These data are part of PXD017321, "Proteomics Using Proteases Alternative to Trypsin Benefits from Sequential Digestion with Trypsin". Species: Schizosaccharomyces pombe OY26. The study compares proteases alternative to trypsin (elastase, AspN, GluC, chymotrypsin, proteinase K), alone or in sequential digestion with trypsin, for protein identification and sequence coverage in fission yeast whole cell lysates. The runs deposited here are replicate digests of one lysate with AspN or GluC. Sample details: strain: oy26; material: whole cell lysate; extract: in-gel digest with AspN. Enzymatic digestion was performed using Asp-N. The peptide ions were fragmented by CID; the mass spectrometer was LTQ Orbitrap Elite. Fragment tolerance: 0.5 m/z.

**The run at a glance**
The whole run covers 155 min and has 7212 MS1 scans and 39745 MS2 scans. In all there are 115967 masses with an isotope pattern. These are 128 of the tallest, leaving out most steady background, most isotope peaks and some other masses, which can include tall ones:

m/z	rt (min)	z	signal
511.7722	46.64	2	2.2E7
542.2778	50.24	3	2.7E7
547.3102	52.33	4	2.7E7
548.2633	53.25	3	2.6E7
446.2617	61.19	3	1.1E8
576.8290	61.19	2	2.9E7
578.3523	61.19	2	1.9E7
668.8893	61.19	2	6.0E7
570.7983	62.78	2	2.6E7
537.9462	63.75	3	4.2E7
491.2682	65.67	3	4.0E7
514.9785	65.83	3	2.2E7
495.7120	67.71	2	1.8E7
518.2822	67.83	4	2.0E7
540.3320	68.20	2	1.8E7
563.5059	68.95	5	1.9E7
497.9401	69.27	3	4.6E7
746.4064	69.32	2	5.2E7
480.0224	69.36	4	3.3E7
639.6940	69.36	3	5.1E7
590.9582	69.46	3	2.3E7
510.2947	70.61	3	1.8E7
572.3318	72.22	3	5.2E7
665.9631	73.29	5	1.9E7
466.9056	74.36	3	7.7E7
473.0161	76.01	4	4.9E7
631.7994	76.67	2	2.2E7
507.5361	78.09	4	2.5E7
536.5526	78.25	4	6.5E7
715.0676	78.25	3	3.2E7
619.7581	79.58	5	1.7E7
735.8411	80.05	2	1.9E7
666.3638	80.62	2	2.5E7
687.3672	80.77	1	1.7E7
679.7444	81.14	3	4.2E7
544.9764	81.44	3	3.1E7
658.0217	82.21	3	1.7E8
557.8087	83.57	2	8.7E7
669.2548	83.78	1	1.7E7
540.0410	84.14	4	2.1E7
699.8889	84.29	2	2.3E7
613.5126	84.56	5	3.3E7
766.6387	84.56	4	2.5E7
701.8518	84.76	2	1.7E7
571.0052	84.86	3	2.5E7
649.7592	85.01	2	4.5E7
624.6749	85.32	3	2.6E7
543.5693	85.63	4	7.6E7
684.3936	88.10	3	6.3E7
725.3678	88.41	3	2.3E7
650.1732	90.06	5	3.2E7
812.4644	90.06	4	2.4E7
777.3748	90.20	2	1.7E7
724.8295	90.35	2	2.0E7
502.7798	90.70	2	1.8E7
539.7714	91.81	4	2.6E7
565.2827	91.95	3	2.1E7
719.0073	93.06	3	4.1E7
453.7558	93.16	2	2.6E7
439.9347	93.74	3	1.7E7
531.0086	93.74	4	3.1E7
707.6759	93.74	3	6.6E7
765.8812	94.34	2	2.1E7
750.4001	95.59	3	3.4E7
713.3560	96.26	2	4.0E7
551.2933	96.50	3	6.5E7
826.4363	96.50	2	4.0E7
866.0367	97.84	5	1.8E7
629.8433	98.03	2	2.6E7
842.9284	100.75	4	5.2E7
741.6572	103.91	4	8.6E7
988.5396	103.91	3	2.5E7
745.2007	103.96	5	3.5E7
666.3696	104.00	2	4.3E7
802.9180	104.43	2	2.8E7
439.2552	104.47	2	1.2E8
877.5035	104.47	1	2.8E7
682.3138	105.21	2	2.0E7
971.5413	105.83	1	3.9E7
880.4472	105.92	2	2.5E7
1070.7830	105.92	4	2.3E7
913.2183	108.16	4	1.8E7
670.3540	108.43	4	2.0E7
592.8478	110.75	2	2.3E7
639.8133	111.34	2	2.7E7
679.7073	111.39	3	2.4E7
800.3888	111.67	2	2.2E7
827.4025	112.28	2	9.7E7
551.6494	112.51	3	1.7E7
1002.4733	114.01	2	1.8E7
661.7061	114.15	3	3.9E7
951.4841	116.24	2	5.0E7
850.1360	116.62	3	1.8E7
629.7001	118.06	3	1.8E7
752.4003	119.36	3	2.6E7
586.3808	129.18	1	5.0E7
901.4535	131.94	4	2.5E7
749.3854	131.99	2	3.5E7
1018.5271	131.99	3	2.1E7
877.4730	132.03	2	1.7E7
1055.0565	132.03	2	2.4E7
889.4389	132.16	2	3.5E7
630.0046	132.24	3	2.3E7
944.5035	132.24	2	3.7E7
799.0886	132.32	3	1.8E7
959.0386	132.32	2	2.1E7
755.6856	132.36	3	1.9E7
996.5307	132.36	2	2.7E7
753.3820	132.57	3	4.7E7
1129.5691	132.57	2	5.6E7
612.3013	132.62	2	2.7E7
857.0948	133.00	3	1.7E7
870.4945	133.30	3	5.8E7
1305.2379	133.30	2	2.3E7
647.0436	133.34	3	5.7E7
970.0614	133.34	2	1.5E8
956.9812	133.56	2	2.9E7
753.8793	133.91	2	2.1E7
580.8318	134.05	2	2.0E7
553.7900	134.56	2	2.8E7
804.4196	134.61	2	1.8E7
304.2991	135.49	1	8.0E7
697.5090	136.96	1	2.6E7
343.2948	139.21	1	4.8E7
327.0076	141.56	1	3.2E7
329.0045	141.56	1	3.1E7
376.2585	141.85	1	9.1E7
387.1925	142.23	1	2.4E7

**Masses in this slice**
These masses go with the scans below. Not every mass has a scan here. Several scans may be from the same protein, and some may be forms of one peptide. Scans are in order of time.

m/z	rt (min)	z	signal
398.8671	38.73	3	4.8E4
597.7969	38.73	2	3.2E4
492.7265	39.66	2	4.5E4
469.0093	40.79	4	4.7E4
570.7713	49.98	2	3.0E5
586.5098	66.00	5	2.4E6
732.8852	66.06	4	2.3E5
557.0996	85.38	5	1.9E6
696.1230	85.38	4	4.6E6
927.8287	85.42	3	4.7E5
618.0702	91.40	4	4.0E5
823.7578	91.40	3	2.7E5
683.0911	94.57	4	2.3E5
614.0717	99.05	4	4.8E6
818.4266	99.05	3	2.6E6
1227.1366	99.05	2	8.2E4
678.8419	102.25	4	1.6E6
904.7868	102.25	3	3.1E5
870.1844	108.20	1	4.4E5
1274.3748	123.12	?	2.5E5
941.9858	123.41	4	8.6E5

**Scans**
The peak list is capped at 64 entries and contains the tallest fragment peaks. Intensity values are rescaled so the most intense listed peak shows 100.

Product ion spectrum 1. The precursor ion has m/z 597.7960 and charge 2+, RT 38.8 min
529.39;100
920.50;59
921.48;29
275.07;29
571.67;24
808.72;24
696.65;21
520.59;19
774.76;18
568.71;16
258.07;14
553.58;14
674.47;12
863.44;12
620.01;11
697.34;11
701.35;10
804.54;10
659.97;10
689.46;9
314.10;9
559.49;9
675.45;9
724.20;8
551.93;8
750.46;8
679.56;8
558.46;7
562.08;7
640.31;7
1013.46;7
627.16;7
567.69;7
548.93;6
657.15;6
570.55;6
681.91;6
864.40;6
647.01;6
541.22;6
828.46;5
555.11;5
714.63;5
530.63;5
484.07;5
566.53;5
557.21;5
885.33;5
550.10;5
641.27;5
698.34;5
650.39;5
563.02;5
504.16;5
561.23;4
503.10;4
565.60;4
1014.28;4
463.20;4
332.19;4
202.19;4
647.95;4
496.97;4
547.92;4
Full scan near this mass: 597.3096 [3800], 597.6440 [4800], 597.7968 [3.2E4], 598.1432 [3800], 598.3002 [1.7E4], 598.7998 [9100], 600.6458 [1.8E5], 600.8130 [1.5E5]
ID: HHGIMVGMGQK - high, 99%
Peak annotations: 463.20 y4, 750.46 y7 +MVG, 920.50 y9 +GI, 529.39 y10++ +H, 258.07 y2-NH3 or b2-NH3, 275.07 b2 or y2, 314.10 b3-H2O or y3-H2O, 863.44 y8 or b8, 921.48 y9 M+1

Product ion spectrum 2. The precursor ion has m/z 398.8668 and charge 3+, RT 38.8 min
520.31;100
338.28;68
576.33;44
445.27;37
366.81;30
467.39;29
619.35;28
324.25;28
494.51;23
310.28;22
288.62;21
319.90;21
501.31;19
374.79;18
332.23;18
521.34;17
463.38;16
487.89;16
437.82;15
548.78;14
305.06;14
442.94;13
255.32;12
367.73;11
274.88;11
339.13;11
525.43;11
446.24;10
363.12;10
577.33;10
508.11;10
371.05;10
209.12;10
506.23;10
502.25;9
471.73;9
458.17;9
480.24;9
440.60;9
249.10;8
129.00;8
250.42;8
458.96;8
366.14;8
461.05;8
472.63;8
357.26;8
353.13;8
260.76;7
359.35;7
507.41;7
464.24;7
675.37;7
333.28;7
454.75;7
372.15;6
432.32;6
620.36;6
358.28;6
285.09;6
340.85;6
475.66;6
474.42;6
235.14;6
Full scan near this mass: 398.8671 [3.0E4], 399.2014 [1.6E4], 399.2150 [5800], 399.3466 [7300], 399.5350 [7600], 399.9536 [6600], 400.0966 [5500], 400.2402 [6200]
ID: HHGIMVGMGQK - high, 99%
Peak annotations: 463.38 y4, 520.31 y5 +G, 260.76 y5++, 619.35 y6 +V, 310.28 y6++, 445.27 b4, 576.33 b5 +M, 675.37 b6 +V, 338.28 b6++, 366.81 b7++ +G, 288.62 b5++ or b8+++, 332.23 y3 or b3, 521.34 y5 M+1, 577.33 b5 M+1, 620.36 y6 M+1

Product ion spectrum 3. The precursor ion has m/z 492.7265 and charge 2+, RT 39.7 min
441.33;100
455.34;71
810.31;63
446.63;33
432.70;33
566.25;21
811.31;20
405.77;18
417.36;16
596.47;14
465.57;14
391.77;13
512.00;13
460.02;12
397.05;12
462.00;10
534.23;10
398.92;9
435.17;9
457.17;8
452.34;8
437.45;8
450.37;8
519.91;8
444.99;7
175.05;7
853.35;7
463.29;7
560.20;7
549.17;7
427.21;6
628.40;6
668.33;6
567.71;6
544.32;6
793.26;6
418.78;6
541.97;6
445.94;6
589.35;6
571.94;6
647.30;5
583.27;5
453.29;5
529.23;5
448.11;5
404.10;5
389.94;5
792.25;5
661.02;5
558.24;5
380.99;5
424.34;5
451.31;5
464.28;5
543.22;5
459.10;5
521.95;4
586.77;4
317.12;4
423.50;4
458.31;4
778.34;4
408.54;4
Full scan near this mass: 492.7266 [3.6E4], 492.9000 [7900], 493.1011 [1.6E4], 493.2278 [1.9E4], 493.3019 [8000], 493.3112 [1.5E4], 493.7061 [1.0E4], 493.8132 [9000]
ID: MGQKDSYVG - high, 99%
Peak annotations: 175.05 y2 +VG, 668.33 y6, 398.92 y7++ +Q, 853.35 y8 +G, 317.12 b3 +MGQ, 560.20 b5 +KD, 647.30 b6 +S, 810.31 b7 +Y, 405.77 b7++, 455.34 b8++ +V, 778.34 y7-H2O, 792.25 b7-H2O, 793.26 b7-NH3, 811.31 b7 M+1

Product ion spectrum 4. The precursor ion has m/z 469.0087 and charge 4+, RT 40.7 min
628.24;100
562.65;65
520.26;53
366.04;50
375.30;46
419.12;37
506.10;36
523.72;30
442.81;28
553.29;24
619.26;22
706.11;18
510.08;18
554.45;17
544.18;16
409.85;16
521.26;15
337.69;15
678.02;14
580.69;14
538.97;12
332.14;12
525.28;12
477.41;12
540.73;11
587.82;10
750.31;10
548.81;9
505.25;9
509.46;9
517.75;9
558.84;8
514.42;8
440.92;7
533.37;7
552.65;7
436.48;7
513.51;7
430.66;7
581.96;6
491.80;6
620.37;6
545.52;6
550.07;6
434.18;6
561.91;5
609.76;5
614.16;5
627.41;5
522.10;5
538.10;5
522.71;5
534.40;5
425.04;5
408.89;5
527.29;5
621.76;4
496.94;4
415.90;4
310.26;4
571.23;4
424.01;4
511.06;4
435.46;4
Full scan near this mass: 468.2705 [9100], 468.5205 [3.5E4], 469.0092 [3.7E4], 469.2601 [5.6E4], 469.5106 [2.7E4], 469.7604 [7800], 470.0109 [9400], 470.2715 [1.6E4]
Against scan 2, this peptide measures about 678.43 Da heavier. Shared peaks include that scan's y5 and y6. Shifted by that mass, divided by the ion's charge: scan 2's b7++ to 706.11 (b13++ here).
ID: IVGRPRHHGIMVGMGQK - high, 99%
Peak annotations: 332.14 y3 +GQK, 520.26 y5 +GM, 619.26 y6 +V, 750.31 y7 +M, 477.41 b8++, 506.10 b9++ +G, 562.65 b10++ +I, 375.30 b10+++, 628.24 b11++ +M, 419.12 b11+++, 706.11 b13++ +VG, 521.26 y5 M+1, 620.37 y6 M+1

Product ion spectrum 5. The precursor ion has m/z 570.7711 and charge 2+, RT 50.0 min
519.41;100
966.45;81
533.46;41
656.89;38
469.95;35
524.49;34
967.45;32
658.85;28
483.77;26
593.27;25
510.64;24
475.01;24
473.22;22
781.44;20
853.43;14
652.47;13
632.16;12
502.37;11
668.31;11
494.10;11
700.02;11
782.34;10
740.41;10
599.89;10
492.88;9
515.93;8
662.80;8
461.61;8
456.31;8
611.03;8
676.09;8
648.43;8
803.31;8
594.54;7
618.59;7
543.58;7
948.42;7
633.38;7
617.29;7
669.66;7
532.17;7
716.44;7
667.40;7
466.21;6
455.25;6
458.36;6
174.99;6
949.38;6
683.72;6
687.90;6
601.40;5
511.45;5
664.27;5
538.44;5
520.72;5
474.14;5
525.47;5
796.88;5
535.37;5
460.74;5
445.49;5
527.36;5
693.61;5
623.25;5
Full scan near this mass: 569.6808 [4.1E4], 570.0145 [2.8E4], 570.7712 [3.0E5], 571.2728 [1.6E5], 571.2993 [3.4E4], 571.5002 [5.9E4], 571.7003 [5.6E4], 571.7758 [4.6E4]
Against scan 3, the neutral mass is about 156.09 Da heavier. Shared peaks include that scan's y2, y6 and y8. Moved by the same mass, divided by the ion's charge: scan 3's b3 to 473.22 (b5 here), b5 to 716.44 (b7 here), b6 to 803.31 (b8 here), b7 to 966.45 (b9 here), b8++ to 533.46 (b10++ here).
ID: VGMGQKDSYVG - high, 99%
Peak annotations: 174.99 y2 +VG, 668.31 y6, 853.43 y8 +GQ, 492.88 y9++ +M, 473.22 b5, 601.40 b6 +K, 716.44 b7 +D, 803.31 b8 +S, 966.45 b9 +Y, 533.46 b10++ +V, 455.25 b5-H2O, 456.31 b5-NH3, 948.42 b9-H2O, 483.77 b9++ or y9-H2O++, 474.14 b5 M+1, 967.45 b9 M+1

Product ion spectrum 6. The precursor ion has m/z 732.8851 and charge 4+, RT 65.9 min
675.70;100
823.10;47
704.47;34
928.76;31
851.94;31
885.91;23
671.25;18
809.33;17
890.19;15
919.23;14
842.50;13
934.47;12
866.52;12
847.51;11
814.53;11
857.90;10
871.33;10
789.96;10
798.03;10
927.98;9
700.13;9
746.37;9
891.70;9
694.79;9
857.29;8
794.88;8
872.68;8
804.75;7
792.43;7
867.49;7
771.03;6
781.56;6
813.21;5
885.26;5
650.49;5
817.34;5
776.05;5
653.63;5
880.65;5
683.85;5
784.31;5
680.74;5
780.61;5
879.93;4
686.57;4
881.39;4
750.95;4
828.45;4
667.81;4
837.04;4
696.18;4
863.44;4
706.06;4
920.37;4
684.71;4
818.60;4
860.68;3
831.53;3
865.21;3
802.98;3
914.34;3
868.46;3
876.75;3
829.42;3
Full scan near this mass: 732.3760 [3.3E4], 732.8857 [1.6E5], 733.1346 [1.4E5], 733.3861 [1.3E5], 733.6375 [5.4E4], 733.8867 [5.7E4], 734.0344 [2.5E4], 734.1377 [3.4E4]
ID: DDAPRAVFPSIVGRPRHHGIMVGMGQK - fairly high, 95%
Peak annotations: 863.44 y8, 789.96 b15++, 823.10 b23+++

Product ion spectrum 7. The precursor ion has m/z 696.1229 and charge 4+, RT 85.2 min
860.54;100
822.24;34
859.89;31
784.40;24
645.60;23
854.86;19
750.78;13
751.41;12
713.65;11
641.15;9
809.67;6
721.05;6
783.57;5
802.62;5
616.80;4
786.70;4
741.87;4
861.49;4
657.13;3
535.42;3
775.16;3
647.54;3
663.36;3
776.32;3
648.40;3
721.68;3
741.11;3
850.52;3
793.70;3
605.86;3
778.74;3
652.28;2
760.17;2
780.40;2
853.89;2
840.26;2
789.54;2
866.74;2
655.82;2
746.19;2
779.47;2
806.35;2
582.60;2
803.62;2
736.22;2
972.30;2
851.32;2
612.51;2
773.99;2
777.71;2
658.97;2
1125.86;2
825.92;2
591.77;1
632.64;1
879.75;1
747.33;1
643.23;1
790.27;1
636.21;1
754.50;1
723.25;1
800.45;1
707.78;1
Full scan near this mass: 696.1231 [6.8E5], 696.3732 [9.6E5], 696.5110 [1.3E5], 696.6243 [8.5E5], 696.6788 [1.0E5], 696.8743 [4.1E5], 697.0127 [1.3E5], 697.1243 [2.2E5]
ID: DEAQSKRGILTLKYPIEHGIVNNW - high, 98%
Peak annotations: 645.60 y5, 751.41 y19+++, 721.05 b13++, 802.62 b14++ +Y, 750.78 b20+++, 859.89 b23+++ +VNN, 641.15 b6-H2O, 822.24 b22+++ or y7-NH3

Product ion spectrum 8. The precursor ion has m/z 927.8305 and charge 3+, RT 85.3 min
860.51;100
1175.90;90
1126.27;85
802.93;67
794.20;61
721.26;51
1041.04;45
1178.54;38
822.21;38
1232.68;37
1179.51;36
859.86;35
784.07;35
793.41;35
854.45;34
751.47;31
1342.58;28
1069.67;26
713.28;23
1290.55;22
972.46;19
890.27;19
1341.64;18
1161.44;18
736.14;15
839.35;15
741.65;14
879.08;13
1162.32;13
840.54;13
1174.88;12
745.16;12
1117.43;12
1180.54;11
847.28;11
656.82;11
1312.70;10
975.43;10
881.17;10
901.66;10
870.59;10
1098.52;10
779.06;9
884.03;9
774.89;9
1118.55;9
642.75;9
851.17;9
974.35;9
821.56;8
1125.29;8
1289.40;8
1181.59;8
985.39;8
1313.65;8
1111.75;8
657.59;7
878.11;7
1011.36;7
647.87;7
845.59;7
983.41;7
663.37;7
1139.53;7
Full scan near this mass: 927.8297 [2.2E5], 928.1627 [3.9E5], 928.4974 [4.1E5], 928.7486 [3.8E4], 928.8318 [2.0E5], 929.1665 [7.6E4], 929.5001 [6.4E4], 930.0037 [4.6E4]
Same neutral mass as scan 7, at another charge and at about the same time. The peaks in common include scan 7's b13++, b14++, b23+++ and y19+++.
ID: DEAQSKRGILTLKYPIEHGIVNNW - high, 99%
Peak annotations: 839.35 y7, 1178.54 y10 +PIE, 1341.64 y11 +Y, 1126.27 y19++, 751.47 y19+++, 985.39 b9, 1098.52 b10 +L, 1312.70 b12 +TL, 656.82 b12++, 721.26 b13++ +K, 802.93 b14++ +Y, 851.17 b15++ +P, 972.46 b17++ +IE, 1041.04 b18++ +H, 713.28 b19+++ +G, 784.07 b21+++ +IV, 1289.40 b23++ +NN, 859.86 b23+++, 854.45 b8-H2O, 647.87 b12-H2O++, 1179.51 y10 M+1, 1313.65 b12 M+1

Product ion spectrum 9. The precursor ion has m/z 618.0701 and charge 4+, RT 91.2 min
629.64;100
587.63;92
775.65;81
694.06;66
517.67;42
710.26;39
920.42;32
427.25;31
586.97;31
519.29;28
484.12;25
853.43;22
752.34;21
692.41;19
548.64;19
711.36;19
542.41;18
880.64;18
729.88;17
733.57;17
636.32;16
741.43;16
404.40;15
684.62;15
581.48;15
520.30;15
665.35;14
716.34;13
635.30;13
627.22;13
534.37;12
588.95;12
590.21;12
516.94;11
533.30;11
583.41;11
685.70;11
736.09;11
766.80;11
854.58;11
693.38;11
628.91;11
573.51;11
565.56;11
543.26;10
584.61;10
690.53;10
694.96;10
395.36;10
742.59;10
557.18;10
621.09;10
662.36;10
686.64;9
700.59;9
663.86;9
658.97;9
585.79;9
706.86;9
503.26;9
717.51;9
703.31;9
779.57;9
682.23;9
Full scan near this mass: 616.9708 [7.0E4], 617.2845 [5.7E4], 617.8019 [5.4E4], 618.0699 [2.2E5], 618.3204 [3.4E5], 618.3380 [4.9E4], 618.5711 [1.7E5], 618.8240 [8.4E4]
ID: DGVTHTVPIYEGYALPHAIM[Oxidation]RL - high, 99%
Peak annotations: 853.43 y7, 427.25 y7++, 629.64 y11++, 694.06 y12++ +E, 775.65 y13++ +Y, 517.67 y13+++, 880.64 y15++ +PI, 587.63 y15+++, 710.26 b7, 404.40 b8++ +P, 920.42 b9 +I, 542.41 b10++ +Y, 635.30 b12++ +EG, 752.34 b14++ +YA, 711.36 b7 M+1, 854.58 y7 M+1

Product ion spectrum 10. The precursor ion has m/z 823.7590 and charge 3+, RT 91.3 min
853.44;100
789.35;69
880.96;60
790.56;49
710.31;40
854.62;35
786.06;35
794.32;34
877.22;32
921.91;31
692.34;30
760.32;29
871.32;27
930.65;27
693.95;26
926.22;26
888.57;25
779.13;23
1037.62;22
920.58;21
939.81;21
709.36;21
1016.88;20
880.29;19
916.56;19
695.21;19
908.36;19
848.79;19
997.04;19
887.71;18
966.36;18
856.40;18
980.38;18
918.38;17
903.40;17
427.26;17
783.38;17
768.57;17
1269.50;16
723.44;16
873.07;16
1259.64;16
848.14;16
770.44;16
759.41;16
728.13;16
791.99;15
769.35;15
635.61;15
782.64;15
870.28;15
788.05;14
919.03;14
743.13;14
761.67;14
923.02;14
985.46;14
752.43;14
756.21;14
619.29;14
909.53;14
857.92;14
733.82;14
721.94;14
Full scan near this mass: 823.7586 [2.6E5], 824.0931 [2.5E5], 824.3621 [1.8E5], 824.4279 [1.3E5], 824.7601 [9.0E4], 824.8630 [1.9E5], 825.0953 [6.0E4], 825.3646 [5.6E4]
The same neutral mass as scan 9, at another charge and at about the same time. Recurring here: scan 9's b7, b9, b14++, y7 and y15++.
ID: DGVTHTVPIYEGYALPHAIM[Oxidation]RL - fairly high, 90%
Peak annotations: 619.29 y5, 853.44 y7 +PH, 966.36 y8 +L, 1037.62 y9 +A, 880.96 y15++, 980.38 y17++ +TV, 710.31 b7, 920.58 b9 +PI, 1269.50 b12 +YEG, 752.43 b14++ +YA, 926.22 b17++ +LPH, 692.34 b7-H2O, 789.35 b8-H2O, 854.62 y7 M+1

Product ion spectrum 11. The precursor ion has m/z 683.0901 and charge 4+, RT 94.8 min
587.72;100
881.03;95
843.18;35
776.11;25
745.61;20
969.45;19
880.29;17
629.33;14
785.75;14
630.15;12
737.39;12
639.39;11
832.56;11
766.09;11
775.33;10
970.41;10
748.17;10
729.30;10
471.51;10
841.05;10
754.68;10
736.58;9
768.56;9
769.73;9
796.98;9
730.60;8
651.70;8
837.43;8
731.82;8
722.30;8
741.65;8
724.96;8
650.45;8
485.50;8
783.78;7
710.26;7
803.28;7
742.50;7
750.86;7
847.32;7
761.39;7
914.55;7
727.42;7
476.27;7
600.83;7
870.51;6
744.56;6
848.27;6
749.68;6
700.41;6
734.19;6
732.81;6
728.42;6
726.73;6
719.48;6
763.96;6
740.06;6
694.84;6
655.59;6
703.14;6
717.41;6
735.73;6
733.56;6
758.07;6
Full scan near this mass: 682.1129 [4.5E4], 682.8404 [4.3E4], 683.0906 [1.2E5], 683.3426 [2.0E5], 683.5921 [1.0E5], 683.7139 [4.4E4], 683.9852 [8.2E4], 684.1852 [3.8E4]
ID: DSGDGVTHTVPIYEGYALPHAIM[Oxidation]RL as its M+1 isotope - fairly high, 90%
Peak annotations: 629.33 y11++, 775.33 y13++ +YE, 587.72 y15+++ +PI, 785.75 y21+++, 843.18 y23+++ +GD, 969.45 b10, 736.58 b14++, 970.41 b10 M+1

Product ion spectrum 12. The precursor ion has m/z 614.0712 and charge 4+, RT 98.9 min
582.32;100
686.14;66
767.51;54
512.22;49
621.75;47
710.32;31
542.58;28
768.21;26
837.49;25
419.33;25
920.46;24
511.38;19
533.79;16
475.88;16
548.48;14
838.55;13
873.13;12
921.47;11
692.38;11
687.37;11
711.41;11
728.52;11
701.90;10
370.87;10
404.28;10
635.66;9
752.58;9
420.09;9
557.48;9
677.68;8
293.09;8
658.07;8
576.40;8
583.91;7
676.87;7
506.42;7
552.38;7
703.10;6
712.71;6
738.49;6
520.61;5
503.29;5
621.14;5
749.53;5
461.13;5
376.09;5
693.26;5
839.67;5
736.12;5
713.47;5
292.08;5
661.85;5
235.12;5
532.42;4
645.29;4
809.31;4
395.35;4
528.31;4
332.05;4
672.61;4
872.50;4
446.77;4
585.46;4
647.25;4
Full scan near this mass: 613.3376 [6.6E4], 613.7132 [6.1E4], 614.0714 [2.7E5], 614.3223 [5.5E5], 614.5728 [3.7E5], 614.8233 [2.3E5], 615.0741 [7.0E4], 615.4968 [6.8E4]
Against scan 9, this peptide measures about 16.00 Da lighter. Recurring here: that scan's b7, b8++, b9, b10++ and b14++. Shifted by that mass, divided by the ion's charge: scan 9's y7 to 837.49, y11++ to 621.75, y12++ to 686.14, y13++ to 767.51, y13+++ to 512.22.
ID: DGVTHTVPIYEGYALPHAIMRL - high, 99%
Peak annotations: 419.33 y3 +MRL, 532.42 y4 +I, 370.87 y6++ +HA, 837.49 y7 +P, 475.88 y8++ +L, 511.38 y9++ +A, 621.75 y11++ +GY, 686.14 y12++ +E, 767.51 y13++ +Y, 512.22 y13+++, 872.50 y15++ +PI, 582.32 y15+++, 710.32 b7, 404.28 b8++ +P, 920.46 b9 +I, 542.58 b10++ +Y, 752.58 b14++, 692.38 b7-H2O, 635.66 b12++ or b18-H2O+++, 693.26 b7-H2O M+1, 711.41 b7 M+1, 838.55 y7 M+1, 921.47 b9 M+1

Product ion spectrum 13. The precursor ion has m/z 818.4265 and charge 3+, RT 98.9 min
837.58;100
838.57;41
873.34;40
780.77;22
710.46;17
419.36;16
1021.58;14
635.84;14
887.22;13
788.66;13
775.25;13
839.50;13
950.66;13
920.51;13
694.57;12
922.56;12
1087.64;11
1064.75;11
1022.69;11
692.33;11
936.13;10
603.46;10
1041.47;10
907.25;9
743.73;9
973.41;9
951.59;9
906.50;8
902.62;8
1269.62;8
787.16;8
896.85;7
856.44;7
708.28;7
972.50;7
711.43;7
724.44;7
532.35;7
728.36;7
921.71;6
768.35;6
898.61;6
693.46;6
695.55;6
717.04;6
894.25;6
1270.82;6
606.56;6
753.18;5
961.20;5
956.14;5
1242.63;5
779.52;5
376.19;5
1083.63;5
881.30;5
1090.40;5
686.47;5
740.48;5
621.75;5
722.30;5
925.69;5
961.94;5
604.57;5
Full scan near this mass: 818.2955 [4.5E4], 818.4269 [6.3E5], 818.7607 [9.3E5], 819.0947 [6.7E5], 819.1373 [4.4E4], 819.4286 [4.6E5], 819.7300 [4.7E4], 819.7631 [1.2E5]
Same neutral mass as scan 12, at another charge and at about the same time. The peaks in common include scan 12's b7, b9, y3, y4 and y7.
ID: DGVTHTVPIYEGYALPHAIMRL - high, 99%
Peak annotations: 419.36 y3 +MRL, 532.35 y4 +I, 603.46 y5 +A, 740.48 y6 +H, 837.58 y7 +P, 950.66 y8 +L, 1021.58 y9 +A, 1041.47 y18++, 694.57 y18+++, 710.46 b7, 920.51 b9 +PI, 1269.62 b12 +YEG, 717.04 b13++ +Y, 692.33 b7-H2O, 902.62 b9-H2O, 743.73 b14-H2O++, 604.57 y5 M+1, 693.46 b7-H2O M+1, 711.43 b7 M+1, 838.57 y7 M+1, 951.59 y8 M+1, 1022.69 y9 M+1, 1270.82 b12 M+1

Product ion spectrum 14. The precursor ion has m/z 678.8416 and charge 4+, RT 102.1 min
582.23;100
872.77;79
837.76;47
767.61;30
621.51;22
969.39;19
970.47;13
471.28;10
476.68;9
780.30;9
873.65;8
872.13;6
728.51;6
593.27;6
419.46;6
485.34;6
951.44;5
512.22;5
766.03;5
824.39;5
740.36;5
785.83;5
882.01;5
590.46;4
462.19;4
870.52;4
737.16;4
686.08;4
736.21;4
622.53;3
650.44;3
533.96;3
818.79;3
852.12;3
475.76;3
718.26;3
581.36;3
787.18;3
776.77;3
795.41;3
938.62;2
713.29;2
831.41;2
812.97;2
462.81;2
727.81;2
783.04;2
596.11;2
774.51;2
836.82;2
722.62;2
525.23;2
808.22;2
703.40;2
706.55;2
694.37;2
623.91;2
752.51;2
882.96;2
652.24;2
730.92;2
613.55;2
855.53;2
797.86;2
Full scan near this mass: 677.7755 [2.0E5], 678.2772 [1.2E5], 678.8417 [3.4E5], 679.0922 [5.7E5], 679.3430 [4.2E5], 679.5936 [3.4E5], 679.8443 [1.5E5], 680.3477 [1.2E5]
Against scan 12, the neutral mass is about 259.08 Da heavier. The peaks in common include scan 12's y11++, y12++, y13++, y15++ and y15+++. Moved by the same mass: that scan's b7 to 969.39 (b10 here).
ID: DSGDGVTHTVPIYEGYALPHAIMRL - high, 99%
Peak annotations: 740.36 y6, 621.51 y11++, 686.08 y12++ +E, 767.61 y13++ +Y, 872.77 y15++ +PI, 582.23 y15+++, 780.30 y21+++, 870.52 b9, 969.39 b10 +V, 837.76 y7 or y23+++, 970.47 b10 M+1

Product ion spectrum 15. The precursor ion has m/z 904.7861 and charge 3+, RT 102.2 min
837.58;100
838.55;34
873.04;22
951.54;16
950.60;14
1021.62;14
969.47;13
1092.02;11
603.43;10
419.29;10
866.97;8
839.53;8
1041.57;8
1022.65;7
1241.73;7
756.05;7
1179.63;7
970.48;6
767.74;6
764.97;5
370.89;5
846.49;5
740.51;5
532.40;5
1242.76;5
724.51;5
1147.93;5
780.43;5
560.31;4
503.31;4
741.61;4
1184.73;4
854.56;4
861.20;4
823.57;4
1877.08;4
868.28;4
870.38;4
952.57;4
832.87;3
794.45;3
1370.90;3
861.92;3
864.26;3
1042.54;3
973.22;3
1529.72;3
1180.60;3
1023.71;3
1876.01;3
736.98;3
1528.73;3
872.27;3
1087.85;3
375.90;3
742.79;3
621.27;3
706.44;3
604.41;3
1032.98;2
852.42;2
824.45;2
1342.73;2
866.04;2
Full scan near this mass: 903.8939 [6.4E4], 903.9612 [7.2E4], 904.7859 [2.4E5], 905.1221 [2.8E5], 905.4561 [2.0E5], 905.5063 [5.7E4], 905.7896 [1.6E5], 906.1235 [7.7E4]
The same neutral mass as scan 14, at another charge and at about the same time. Recurring here: that scan's b9, b10 and y6.
ID: DSGDGVTHTVPIYEGYALPHAIMRL - high, 99%
Peak annotations: 419.29 y3 +MRL, 532.40 y4 +I, 603.43 y5 +A, 740.51 y6 +H, 370.89 y6++, 837.58 y7 +P, 950.60 y8 +L, 1021.62 y9 +A, 1184.73 y10 +Y, 1241.73 y11 +G, 1370.90 y12 +E, 1092.02 y19++, 870.38 b9, 969.47 b10 +V, 1179.63 b12 +PI, 1342.73 b13 +Y, 1528.73 b15 +EG, 764.97 b15++, 846.49 b16++ +Y, 1876.01 b18 +AL, 852.42 b9-H2O, 951.54 b10-H2O, 604.41 y5 M+1, 838.55 y7 M+1, 952.57 b10-H2O M+1, 970.48 b10 M+1, 1022.65 y9 M+1, 1180.60 b12 M+1, 1242.76 y11 M+1, 1529.72 b15 M+1, 1877.08 b18 M+1

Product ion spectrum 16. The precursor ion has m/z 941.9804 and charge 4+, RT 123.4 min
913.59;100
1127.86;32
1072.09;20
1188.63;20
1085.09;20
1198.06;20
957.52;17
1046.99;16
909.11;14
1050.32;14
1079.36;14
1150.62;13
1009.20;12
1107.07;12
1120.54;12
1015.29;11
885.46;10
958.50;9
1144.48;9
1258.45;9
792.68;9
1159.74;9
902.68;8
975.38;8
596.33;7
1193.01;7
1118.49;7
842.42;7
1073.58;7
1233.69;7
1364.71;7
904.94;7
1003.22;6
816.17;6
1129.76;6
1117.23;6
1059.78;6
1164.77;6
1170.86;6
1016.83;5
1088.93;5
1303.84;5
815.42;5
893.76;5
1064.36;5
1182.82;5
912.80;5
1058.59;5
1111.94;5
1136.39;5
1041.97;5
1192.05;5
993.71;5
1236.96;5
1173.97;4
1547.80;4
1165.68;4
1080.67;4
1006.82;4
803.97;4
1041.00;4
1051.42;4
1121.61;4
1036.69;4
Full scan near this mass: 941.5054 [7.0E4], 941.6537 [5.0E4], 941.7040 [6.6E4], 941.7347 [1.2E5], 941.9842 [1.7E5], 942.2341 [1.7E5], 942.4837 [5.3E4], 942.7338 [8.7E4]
ID: DLAGRDLTDYLMKILMER[Deamidated]GYTFSTTAEREIVR - very low, 25%
Peak annotations: 815.42 y14++, 1080.67 y18++, 1009.20 y25+++, 1046.99 y26+++ +L, 1085.09 y27+++ +D, 842.42 b8, 957.52 b9 +D, 1120.54 b10 +Y, 1233.69 b11 +L, 1364.71 b12 +M, 1144.48 y10-NH3, 1121.61 b10 M+1

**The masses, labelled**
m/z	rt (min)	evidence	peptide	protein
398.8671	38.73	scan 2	HHGIMVGMGQK	act1
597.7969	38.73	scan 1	HHGIMVGMGQK	act1
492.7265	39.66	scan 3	MGQKDSYVG	act1
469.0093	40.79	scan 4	IVGRPRHHGIMVGMGQK	act1
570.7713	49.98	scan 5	VGMGQKDSYVG	act1
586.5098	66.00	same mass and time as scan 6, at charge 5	DDAPRAVFPSIVGRPRHHGIMVGMGQK	act1
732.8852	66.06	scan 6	DDAPRAVFPSIVGRPRHHGIMVGMGQK	act1
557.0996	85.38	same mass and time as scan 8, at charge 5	DEAQSKRGILTLKYPIEHGIVNNW	act1
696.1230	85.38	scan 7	DEAQSKRGILTLKYPIEHGIVNNW	act1
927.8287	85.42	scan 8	DEAQSKRGILTLKYPIEHGIVNNW	act1
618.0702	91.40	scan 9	DGVTHTVPIYEGYALPHAIM[Oxidation]RL	act1
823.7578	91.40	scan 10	DGVTHTVPIYEGYALPHAIM[Oxidation]RL	act1
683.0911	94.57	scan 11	DSGDGVTHTVPIYEGYALPHAIM[Oxidation]RL as its M+1 isotope	act1
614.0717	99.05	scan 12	DGVTHTVPIYEGYALPHAIMRL	act1
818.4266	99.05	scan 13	DGVTHTVPIYEGYALPHAIMRL	act1
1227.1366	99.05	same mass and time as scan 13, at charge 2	DGVTHTVPIYEGYALPHAIMRL	act1
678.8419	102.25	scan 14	DSGDGVTHTVPIYEGYALPHAIMRL	act1
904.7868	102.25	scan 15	DSGDGVTHTVPIYEGYALPHAIMRL	act1
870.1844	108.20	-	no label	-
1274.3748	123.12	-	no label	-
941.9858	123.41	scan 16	DLAGRDLTDYLMKILMER[Deamidated]GYTFSTTAEREIVR (only a guess)	act1, if the peptide is right

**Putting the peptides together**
- Scans 1, 2, 3, 4, 5, 6, 7, 8, 9, 10, 11, 12, 13, 14 and 15: 8 peptides of Actin (act1, P10989). These scans cover residues 24-79 and 154-178 of its 375 residues. Scan 16 may belong here too.